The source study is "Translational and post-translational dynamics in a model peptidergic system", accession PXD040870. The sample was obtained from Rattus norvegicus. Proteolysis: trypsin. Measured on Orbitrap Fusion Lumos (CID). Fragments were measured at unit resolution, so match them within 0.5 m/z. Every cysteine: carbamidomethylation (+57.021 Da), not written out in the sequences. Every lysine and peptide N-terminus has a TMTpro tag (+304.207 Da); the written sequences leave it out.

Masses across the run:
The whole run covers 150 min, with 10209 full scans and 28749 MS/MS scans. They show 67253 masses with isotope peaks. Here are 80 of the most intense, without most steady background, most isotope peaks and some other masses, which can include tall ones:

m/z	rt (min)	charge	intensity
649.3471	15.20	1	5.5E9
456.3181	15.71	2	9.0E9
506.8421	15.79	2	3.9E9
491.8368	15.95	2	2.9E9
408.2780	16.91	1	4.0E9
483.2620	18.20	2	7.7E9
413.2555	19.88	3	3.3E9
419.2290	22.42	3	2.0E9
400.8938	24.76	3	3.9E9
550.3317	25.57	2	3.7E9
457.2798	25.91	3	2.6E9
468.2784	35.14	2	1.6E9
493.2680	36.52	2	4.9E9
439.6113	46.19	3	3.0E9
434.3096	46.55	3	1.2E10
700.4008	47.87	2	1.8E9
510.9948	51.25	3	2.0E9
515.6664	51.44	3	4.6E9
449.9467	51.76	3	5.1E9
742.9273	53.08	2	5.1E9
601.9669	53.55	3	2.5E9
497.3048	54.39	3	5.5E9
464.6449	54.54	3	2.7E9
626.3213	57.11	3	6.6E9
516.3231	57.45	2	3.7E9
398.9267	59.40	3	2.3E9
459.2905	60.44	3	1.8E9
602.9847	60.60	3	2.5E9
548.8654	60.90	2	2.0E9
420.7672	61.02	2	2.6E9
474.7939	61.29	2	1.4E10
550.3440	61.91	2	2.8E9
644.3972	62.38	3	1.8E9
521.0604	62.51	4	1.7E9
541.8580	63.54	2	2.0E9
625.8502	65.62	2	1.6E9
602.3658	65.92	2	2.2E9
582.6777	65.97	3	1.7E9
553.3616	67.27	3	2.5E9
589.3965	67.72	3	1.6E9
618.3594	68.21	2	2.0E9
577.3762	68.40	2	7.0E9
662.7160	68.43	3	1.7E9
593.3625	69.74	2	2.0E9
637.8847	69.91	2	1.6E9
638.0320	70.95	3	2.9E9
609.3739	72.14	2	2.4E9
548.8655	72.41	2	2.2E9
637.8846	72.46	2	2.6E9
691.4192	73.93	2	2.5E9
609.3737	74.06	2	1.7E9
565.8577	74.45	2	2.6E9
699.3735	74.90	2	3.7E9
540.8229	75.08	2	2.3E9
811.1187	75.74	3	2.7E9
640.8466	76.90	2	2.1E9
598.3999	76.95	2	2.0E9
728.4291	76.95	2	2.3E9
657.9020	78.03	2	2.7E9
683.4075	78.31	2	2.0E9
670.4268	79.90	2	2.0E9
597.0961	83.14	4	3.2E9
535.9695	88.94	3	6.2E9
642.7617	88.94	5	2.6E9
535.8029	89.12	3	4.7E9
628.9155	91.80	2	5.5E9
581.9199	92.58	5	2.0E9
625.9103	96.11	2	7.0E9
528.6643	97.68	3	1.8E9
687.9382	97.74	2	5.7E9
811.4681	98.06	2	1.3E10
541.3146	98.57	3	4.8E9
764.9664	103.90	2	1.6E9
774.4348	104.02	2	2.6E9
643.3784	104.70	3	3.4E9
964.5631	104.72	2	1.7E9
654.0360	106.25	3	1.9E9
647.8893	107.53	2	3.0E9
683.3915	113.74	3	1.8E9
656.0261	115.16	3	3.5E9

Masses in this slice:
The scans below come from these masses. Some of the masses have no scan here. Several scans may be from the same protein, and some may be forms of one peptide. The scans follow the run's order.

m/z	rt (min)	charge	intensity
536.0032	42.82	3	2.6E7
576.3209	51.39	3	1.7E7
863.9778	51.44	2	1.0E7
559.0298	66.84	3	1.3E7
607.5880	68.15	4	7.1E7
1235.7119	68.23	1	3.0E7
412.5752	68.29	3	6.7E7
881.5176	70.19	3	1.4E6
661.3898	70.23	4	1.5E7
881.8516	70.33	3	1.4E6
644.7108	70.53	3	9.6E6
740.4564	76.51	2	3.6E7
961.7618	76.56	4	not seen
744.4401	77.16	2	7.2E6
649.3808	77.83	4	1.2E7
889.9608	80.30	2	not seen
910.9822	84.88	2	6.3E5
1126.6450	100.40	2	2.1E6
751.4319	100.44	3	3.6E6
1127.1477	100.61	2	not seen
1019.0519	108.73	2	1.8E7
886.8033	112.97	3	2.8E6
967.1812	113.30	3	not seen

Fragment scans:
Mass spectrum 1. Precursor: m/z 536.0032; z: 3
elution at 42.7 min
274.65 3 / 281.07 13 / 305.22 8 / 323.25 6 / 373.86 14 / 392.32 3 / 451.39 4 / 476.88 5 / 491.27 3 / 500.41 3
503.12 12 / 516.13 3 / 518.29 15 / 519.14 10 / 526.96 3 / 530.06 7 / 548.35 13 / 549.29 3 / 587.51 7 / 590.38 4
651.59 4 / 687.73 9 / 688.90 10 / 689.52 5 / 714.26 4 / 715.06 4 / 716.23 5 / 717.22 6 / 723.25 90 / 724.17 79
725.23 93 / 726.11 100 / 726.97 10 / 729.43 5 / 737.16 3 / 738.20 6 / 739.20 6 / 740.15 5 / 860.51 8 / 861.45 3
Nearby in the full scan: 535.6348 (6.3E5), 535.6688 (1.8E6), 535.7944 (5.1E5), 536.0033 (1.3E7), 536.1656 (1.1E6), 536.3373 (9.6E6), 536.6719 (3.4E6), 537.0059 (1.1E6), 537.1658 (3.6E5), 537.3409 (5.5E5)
Best match: SVVRPSGAPK (confidence 90%)
Protein: G1 to S phase transition 2 (Gspt2, A0A096MJE3)
Marked peaks:
- b4²⁺ or y5-NH3²⁺, 373.86
- b1, 392.32
- y1, 451.39
- b2, 491.27
- y2, 548.35
- y2 M+1, 549.29
- b3, 590.38
- b4-NH3, 729.43
- y6, 860.51
- y6 M+1, 861.45

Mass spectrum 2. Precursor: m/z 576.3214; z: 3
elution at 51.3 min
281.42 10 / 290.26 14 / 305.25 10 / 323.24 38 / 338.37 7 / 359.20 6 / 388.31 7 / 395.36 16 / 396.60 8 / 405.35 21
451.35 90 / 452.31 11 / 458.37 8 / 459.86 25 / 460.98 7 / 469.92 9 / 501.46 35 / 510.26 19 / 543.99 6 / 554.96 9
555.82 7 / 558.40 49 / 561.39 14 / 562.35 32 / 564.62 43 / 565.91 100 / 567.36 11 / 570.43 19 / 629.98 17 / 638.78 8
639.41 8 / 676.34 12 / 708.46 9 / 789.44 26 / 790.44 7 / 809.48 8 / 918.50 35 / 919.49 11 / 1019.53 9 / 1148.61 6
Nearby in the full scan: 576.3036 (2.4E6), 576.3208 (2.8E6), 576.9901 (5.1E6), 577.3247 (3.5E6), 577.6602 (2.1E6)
Best match: QENIETEQK (confidence 99%)
Protein: Kinesin heavy chain isoform 5A (Kif5a, Q6QLM7)
Marked peaks:
- y2²⁺, 290.26
- b4²⁺, 395.36
- a1 or y4²⁺, 405.35
- y1, 451.35
- y1 M+1, 452.31
- b5²⁺, 459.86
- y5²⁺, 469.92
- b6-H2O²⁺, 501.46
- b6²⁺, 510.26
- y2-H2O, 561.39
- b2, 562.35
- b7-H2O²⁺, 565.91
- parent-H2O³⁺, 570.43
- b8-H2O²⁺, 629.98
- b8²⁺ or y8-H2O²⁺, 638.78
- b3, 676.34
- y3, 708.46
- b4, 789.44
- b4 M+1, 790.44
- y4, 809.48
- b5, 918.50
- b5 M+1, 919.49
- b6, 1019.53
- b7, 1148.61

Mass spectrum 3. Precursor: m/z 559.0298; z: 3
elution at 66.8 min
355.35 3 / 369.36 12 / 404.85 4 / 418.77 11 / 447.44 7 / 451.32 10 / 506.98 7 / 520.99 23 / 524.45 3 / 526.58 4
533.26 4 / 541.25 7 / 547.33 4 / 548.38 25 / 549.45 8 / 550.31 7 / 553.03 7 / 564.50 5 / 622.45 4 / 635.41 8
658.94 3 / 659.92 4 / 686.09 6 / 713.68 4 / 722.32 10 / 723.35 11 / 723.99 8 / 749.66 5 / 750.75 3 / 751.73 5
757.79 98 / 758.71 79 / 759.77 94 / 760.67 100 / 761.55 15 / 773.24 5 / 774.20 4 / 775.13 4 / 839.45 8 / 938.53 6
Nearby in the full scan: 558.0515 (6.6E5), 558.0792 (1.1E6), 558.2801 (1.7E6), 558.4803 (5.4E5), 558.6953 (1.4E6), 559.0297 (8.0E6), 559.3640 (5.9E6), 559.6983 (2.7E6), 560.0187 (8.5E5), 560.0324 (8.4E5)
Best match: KVGFSPK (confidence 90%)
Protein: G1 to S phase transition 2 (Gspt2, A0A096MJE3)
Marked peaks:
- b1²⁺, 369.36
- b2²⁺, 418.77
- b3²⁺, 447.44
- y1, 451.32
- b4²⁺, 520.99
- y2, 548.38
- y2 M+1, 549.45
- b5²⁺, 564.50
- y3, 635.41
- y5, 839.45
- y6, 938.53

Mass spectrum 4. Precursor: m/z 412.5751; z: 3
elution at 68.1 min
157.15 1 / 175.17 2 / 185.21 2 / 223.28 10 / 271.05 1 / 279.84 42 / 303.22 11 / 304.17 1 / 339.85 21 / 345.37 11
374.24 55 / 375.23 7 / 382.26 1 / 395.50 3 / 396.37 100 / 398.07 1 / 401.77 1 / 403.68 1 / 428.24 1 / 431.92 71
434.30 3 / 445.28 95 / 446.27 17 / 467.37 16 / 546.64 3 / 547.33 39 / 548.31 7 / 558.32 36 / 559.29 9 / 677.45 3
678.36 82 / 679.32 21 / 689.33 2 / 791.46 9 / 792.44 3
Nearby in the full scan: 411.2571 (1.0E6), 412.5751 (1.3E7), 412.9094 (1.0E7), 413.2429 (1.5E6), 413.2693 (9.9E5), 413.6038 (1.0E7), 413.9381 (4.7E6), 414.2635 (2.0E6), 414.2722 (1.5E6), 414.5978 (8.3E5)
Best match: EIMIAAQR (confidence 99%)
Protein: Cytochrome c oxidase subunit 5B, mitochondrial (Cox5b, P12075)
Marked peaks:
- y1, 175.17
- y4²⁺, 223.28
- y5²⁺, 279.84
- y2, 303.22
- b3²⁺, 339.85
- y6²⁺, 345.37
- y3, 374.24
- y3 M+1, 375.23
- b4²⁺, 396.37
- b5²⁺, 431.92
- b1, 434.30
- y4, 445.28
- y4 M+1, 446.27
- b6²⁺, 467.37
- b2, 547.33
- b2 M+1, 548.31
- y5, 558.32
- y5 M+1, 559.29
- b3, 678.36
- b3 M+1, 679.32
- y6, 689.33
- b4, 791.46
- b4 M+1, 792.44

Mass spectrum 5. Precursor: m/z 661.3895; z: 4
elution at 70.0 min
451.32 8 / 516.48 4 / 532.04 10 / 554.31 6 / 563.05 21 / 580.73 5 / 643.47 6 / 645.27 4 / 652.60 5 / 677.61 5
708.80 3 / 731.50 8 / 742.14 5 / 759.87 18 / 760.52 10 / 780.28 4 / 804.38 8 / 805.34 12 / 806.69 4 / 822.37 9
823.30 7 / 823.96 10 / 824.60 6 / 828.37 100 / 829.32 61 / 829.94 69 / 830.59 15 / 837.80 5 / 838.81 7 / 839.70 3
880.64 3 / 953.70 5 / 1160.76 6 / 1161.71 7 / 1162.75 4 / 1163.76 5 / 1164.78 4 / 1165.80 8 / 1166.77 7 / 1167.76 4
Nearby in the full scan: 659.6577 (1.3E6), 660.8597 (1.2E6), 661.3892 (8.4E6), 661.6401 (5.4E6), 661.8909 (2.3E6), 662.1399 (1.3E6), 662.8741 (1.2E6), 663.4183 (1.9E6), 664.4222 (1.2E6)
Best match: KYMEENDQLKK (confidence 99%)
Protein: B-cell receptor-associated protein (Bcap31, A0A0G2JXK2)
Marked peaks:
- y1, 451.32
- b3²⁺, 516.48
- y8-H2O³⁺, 532.04
- y4²⁺, 563.05
- b5²⁺, 645.27
- y6²⁺, 677.61
- b10³⁺, 731.50
- y7²⁺, 742.14
- b7²⁺, 759.87
- y8²⁺, 806.69
- b8²⁺, 823.96
- b9²⁺, 880.64
- y10²⁺, 953.70
- b4, 1160.76

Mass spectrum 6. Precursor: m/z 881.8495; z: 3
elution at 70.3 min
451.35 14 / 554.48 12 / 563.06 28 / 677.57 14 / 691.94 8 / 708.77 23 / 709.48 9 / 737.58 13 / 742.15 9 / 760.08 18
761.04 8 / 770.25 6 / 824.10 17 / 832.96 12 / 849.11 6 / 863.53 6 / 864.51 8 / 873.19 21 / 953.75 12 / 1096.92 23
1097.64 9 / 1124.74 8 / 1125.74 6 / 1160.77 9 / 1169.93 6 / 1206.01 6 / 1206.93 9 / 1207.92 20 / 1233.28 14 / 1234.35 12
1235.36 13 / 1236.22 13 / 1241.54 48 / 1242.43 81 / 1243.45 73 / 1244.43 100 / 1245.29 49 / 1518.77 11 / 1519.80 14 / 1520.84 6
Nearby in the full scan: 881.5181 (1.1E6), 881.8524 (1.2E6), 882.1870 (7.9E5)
Best match: KYMEENDQLKK picked at isotope +1 (confidence 98%)
Protein: B-cell receptor-associated protein (Bcap31, A0A0G2JXK2)
Marked peaks:
- y1, 451.35
- y4²⁺, 563.06
- y6²⁺, 677.57
- a1, 709.48
- b1, 737.58
- y7²⁺, 742.15
- b7²⁺, 760.08
- b8²⁺, 824.10
- y10²⁺, 953.75
- b10²⁺, 1096.92
- y4, 1124.74
- y4 M+1, 1125.74
- b4, 1160.77
- b7, 1518.77

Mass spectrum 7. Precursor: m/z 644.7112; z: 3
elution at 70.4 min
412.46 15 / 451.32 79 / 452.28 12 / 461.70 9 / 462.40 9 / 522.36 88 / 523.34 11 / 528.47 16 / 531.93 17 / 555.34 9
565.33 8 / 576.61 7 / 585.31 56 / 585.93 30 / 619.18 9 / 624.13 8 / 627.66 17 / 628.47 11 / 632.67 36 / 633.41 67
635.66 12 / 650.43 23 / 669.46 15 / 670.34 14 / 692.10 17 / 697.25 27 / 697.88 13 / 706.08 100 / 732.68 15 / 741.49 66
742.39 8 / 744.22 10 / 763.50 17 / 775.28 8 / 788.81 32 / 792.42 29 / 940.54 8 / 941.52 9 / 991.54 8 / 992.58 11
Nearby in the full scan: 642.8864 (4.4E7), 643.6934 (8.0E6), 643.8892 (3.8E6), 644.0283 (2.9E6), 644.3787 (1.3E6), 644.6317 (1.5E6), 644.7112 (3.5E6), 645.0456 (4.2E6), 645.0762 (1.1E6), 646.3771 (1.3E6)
Best match: HLNATVN[Deamidated]NLQAK (confidence 60%); alternatively HLNATVNN[Deamidated]LQAK (confidence 15%); alternatively HLN[Deamidated]ATVNNLQAK (confidence 15%)
Same sequence; the site is what is uncertain.
Protein: Protein RUFY3 (Rufy3, Q5FVJ0)
Marked peaks (first sequence):
- y1, 451.32
- y1 M+1, 452.28
- y2, 522.36
- y2 M+1, 523.34
- b7²⁺, 528.47
- b2, 555.34
- b8²⁺, 585.31
- y9²⁺, 632.67
- y3, 650.43
- b3, 669.46
- b10²⁺, 706.08
- b11²⁺, 741.49
- y4, 763.50
- b6, 940.54
- y6, 992.58

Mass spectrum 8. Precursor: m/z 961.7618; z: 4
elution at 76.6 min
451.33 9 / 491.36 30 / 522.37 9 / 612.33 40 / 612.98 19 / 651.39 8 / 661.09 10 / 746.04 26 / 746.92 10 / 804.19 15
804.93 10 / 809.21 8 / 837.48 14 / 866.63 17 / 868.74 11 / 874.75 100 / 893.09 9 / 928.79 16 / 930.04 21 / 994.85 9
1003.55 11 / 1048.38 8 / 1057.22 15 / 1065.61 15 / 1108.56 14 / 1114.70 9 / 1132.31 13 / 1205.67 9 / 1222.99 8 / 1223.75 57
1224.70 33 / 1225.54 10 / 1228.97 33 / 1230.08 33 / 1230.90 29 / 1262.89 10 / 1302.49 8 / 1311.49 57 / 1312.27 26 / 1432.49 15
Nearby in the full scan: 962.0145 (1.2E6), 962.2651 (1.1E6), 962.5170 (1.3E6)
Best match: KEDLEPPAQDQEAKEQEEGEEAK (confidence 99%)
Protein: Gamma-synuclein (Sncg, Q63544)
Marked peaks:
- y1, 451.33
- b3²⁺, 491.36
- y2, 522.37
- b5²⁺ or y8²⁺, 612.33
- y3, 651.39
- b6²⁺, 661.09
- b9²⁺, 809.21
- y5, 837.48
- b2, 866.63
- y18³⁺ or b15³⁺, 874.75
- y10²⁺, 893.09
- y11²⁺, 928.79
- b18³⁺, 1003.55
- y13²⁺, 1057.22
- b20³⁺, 1065.61
- b21³⁺, 1108.56
- y14²⁺, 1114.70
- b22³⁺, 1132.31
- y8 or b5, 1223.75
- y17²⁺, 1262.89
- b15²⁺ or y18²⁺, 1311.49
- y20²⁺, 1432.49

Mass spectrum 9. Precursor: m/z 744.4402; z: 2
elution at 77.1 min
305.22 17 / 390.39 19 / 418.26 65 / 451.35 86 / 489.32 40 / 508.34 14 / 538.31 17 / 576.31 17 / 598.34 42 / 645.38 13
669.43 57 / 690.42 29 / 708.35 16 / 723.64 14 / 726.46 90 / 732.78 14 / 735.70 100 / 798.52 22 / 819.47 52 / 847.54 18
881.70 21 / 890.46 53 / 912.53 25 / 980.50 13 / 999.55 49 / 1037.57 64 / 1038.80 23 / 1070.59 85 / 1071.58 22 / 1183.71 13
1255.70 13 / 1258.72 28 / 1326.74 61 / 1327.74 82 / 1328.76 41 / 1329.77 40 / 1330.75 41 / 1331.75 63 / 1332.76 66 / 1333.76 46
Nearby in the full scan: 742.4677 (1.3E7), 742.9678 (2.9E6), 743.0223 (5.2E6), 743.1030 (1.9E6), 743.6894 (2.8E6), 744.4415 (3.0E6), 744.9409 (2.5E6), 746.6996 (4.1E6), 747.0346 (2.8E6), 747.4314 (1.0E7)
Best match: LASNEAFK (confidence 99%)
Protein: B-cell receptor-associated protein (Bcap31, A0A0G2JXK2)
Marked peaks:
- a1, 390.39
- b1, 418.26
- y1, 451.35
- b2, 489.32
- b3, 576.31
- y2, 598.34
- y3, 669.43
- b4, 690.42
- parent-H2O²⁺, 735.70
- y4, 798.52
- b5, 819.47
- b6, 890.46
- y5, 912.53
- y6, 999.55
- b7, 1037.57
- y7, 1070.59
- y7 M+1, 1071.58

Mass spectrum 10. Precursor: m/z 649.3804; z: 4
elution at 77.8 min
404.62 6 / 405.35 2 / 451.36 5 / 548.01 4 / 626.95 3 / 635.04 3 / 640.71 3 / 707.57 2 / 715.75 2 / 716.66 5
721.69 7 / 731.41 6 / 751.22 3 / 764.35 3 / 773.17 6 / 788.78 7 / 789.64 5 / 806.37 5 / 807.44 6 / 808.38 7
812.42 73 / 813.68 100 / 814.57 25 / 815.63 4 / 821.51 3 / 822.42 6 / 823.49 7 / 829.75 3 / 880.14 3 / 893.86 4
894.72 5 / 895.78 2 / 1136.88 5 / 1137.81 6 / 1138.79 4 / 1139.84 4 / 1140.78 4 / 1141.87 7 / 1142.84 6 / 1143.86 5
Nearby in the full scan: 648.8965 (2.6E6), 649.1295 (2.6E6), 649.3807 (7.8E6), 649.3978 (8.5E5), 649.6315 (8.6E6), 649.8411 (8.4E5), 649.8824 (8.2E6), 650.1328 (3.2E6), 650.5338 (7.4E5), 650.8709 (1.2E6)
Best match: VKEESSYLLESNRK (confidence 99%)
Protein: Protein RUFY3 (Rufy3, Q5FVJ0)
Marked peaks:
- y1, 451.36
- b7²⁺, 716.66
- y3, 721.69
- y10²⁺, 751.22
- b8²⁺, 773.17
- b9²⁺, 829.75
- y12²⁺, 880.14

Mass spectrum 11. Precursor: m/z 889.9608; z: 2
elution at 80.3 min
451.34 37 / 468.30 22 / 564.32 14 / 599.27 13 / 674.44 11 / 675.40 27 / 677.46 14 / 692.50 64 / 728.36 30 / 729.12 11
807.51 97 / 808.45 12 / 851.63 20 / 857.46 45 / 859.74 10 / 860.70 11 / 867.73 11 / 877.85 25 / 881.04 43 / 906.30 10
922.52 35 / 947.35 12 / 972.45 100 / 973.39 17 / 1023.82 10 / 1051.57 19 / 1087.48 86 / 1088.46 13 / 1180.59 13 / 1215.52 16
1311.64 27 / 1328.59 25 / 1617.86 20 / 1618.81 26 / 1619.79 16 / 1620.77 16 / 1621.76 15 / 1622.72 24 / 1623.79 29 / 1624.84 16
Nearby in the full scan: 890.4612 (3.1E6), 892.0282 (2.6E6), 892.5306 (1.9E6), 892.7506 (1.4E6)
Best match: YMEEN[Deamidated]DQLK (confidence 99%)
Protein: B-cell receptor-associated protein (Bcap31, A0A0G2JXK2)
Marked peaks:
- y1, 451.34
- b1, 468.30
- y2, 564.32
- b2, 599.27
- y3-H2O, 674.44
- y3-NH3, 675.40
- y3, 692.50
- b3, 728.36
- y4, 807.51
- y4 M+1, 808.45
- b4, 857.46
- parent-H2O²⁺, 881.04
- y5, 922.52
- b5, 972.45
- b5 M+1, 973.39
- y6, 1051.57
- b6, 1087.48
- b6 M+1, 1088.46
- y7, 1180.59
- b7, 1215.52
- y8, 1311.64
- b8, 1328.59

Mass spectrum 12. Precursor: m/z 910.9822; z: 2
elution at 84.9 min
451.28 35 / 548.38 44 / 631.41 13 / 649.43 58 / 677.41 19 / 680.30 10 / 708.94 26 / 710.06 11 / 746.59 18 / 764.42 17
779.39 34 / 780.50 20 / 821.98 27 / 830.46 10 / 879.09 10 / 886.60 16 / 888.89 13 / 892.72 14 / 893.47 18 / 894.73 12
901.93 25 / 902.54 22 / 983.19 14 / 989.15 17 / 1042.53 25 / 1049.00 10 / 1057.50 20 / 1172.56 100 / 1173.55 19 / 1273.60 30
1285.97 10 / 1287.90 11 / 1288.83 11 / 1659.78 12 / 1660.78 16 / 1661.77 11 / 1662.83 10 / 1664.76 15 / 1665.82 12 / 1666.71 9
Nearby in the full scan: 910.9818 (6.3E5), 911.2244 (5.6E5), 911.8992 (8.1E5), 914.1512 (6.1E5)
Best match: NCTVMFDTPK (confidence 99%)
Protein: Myotubularin-related protein 12 (Mtmr12, Q5FVM6)
Marked peaks:
- y1, 451.28
- y2, 548.38
- y3-H2O, 631.41
- y3, 649.43
- b3, 680.30
- y4, 764.42
- b4, 779.39
- b4 M+1, 780.50
- y5-H2O or b5-NH3, 893.47
- parent-H2O²⁺, 901.93
- y6, 1042.53
- b6, 1057.50
- b7, 1172.56
- b7 M+1, 1173.55
- b8, 1273.60

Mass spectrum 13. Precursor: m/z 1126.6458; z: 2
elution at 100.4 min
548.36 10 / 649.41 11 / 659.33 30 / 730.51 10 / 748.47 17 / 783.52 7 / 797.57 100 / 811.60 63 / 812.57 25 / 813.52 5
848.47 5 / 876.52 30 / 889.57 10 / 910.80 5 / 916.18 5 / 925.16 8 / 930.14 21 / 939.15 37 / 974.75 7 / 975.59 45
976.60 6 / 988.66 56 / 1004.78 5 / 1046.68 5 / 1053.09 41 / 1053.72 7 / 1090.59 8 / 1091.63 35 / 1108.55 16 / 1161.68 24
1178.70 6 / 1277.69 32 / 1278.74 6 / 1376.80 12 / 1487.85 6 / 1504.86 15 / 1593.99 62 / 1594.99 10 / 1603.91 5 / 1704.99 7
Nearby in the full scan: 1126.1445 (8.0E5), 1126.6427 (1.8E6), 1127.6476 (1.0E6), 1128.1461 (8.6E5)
Best match: SGVTVQVWKPSVVEE (confidence 99%)
Protein: RCG28706 (rCG_28706, A6HVI5)
Marked peaks:
- b3, 548.36
- b4, 649.41
- y6, 659.33
- b5-H2O, 730.51
- b5, 748.47
- b9²⁺, 797.57
- a6, 848.47
- b6, 876.52
- b11²⁺, 889.57
- b12-H2O²⁺, 930.14
- b12²⁺, 939.15
- b7, 975.59
- b7 M+1, 976.60
- b13²⁺, 988.66
- b14²⁺, 1053.09
- y7, 1091.63
- b8, 1161.68
- y8, 1277.69
- y8 M+1, 1278.74
- y9, 1376.80
- y10-NH3, 1487.85
- y10, 1504.86
- b9, 1593.99
- b9 M+1, 1594.99
- y11, 1603.91
- y12, 1704.99

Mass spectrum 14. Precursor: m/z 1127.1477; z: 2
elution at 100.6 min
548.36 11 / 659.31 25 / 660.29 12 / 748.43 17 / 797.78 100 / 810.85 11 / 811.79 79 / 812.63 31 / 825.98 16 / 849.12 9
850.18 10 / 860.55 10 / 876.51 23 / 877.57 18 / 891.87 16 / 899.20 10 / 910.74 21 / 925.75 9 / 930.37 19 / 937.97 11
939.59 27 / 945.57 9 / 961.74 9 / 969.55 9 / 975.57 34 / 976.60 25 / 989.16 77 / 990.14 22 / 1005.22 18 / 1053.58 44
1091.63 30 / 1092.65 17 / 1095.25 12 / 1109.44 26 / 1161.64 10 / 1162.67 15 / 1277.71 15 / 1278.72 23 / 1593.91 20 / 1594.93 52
Best match: SGVTVQVWKPSVVEE picked at isotope +1 (confidence 55%); alternatively SGVTVQ[Deamidated]VWKPSVVEE (confidence 45%)
The 1 Da shift has two readings: isotope or deamidation.
Protein: RCG28706 (rCG_28706, A6HVI5)
Marked peaks (first sequence):
- b3, 548.36
- y6, 659.31
- y6 M+1, 660.29
- b5, 748.43
- b9²⁺, 797.78
- b6, 876.51
- b7, 975.57
- b7 M+1, 976.60
- b14²⁺, 1053.58
- y7, 1091.63
- y7 M+1, 1092.65
- b8, 1161.64
- y8, 1277.71
- b9, 1593.91

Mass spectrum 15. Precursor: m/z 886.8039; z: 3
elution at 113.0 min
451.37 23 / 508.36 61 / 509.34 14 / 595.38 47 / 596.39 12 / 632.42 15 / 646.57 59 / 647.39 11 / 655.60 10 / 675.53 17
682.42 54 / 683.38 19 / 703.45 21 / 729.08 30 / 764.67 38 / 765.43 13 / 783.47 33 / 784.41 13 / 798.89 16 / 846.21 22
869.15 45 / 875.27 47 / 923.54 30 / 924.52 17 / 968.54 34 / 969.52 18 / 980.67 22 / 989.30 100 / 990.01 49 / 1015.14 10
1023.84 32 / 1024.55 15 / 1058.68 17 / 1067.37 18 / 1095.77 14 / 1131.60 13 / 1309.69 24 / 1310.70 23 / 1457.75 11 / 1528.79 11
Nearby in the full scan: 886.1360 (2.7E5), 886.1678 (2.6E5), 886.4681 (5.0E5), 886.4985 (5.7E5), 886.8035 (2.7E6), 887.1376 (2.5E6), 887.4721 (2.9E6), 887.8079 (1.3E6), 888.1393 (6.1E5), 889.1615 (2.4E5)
Best match: DVLAGYN[Deamidated]GTIFAYGQTSSGK (confidence 90%)
Protein: Kinesin heavy chain isoform 5A (Kif5a, Q6QLM7)
Marked peaks:
- y1, 451.37
- y2, 508.36
- y2 M+1, 509.34
- y3, 595.38
- y3 M+1, 596.39
- b3, 632.42
- b10-H2O²⁺, 646.57
- b10²⁺, 655.60
- y10²⁺, 675.53
- y4, 682.42
- y4 M+1, 683.38
- b4, 703.45
- b11²⁺, 729.08
- b12²⁺, 764.67
- y5, 783.47
- y5 M+1, 784.41
- b13²⁺, 846.21
- b6, 923.54
- b6 M+1, 924.52
- y7, 968.54
- y7 M+1, 969.52
- b16²⁺, 989.30
- b17-H2O²⁺, 1023.84
- b19-H2O²⁺ or b8, 1095.77
- y8, 1131.60
- b10, 1309.69
- b10 M+1, 1310.70

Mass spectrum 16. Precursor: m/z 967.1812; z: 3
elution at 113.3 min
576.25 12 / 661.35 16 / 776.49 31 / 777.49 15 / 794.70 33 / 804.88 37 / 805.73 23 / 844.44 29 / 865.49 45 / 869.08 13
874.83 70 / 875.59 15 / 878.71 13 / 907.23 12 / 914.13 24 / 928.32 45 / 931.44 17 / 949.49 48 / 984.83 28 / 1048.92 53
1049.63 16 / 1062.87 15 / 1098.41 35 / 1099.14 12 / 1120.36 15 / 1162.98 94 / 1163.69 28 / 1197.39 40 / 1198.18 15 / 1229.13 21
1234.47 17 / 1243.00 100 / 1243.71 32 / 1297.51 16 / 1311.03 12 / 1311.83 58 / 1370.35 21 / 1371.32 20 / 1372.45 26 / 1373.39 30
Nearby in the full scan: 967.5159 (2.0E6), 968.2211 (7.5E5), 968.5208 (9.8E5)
Best match: QIDDVLSVASVRPAVLQVECHPY (confidence 99%)
Protein: Aldo-keto reductase family 1 member A1 (Akr1a1, P51635)
Marked peaks:
- y4, 576.25
- b3, 661.35
- b4, 776.49
- b4 M+1, 777.49
- b12²⁺, 794.70
- b21³⁺, 874.83
- b14²⁺, 878.71
- b15²⁺, 928.32
- b16²⁺, 984.83
- b17²⁺, 1048.92
- y19²⁺, 1062.87
- b18²⁺, 1098.41
- y20²⁺, 1120.36
- b19²⁺, 1162.98
- b20²⁺, 1243.00
- b21²⁺, 1311.03

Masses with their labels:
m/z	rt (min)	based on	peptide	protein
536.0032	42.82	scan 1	SVVRPSGAPK	Gspt2
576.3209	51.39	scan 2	QENIETEQK	Kif5a
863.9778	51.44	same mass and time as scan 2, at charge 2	QENIETEQK	Kif5a
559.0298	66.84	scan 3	KVGFSPK	Gspt2
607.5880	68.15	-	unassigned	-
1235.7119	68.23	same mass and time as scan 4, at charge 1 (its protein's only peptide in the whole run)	EIMIAAQR	Cox5b (rests on one peptide)
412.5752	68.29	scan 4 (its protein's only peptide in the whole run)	EIMIAAQR	Cox5b (rests on one peptide)
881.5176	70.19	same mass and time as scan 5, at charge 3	KYMEENDQLKK	Bcap31
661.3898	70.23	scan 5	KYMEENDQLKK	Bcap31
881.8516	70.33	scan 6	KYMEENDQLKK picked at isotope +1	Bcap31
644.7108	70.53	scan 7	HLNATVN[Deamidated]NLQAK (site uncertain)	Rufy3
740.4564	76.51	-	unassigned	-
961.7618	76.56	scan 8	KEDLEPPAQDQEAKEQEEGEEAK	Sncg
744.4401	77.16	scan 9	LASNEAFK	Bcap31
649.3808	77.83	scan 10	VKEESSYLLESNRK	Rufy3
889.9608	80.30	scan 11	YMEEN[Deamidated]DQLK	Bcap31
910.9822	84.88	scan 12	NCTVMFDTPK	Mtmr12
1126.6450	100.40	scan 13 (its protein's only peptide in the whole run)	SGVTVQVWKPSVVEE	RCG28706 (A6HVI5) (rests on one peptide)
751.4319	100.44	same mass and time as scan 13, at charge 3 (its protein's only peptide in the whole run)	SGVTVQVWKPSVVEE	RCG28706 (A6HVI5) (rests on one peptide)
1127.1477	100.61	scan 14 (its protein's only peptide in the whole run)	SGVTVQVWKPSVVEE picked at isotope +1 (uncertain)	RCG28706 (A6HVI5) (rests on one peptide)
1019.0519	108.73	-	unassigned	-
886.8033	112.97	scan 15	DVLAGYN[Deamidated]GTIFAYGQTSSGK	Kif5a
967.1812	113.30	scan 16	QIDDVLSVASVRPAVLQVECHPY	Akr1a1

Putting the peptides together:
- Scans 1 and 3: 2 peptides of G1 to S phase transition 2 (Gspt2, A0A096MJE3). These scans cover residues 195-204 and 380-386 of its 632 residues.
- Scans 2 and 15: 2 peptides of Kinesin heavy chain isoform 5A (Kif5a, Q6QLM7). These scans cover residues 73-92 and 215-223 of its 1027 residues.
- Scans 5, 6, 9 and 11: 3 peptides of B-cell receptor-associated protein (Bcap31, A0A0G2JXK2). These scans cover residues 164-171 and 183-193 of its 279 residues.
- Scans 7 and 10: 2 peptides of Protein RUFY3 (Rufy3, Q5FVJ0). These scans cover residues 273-284 and 316-329 of its 469 residues.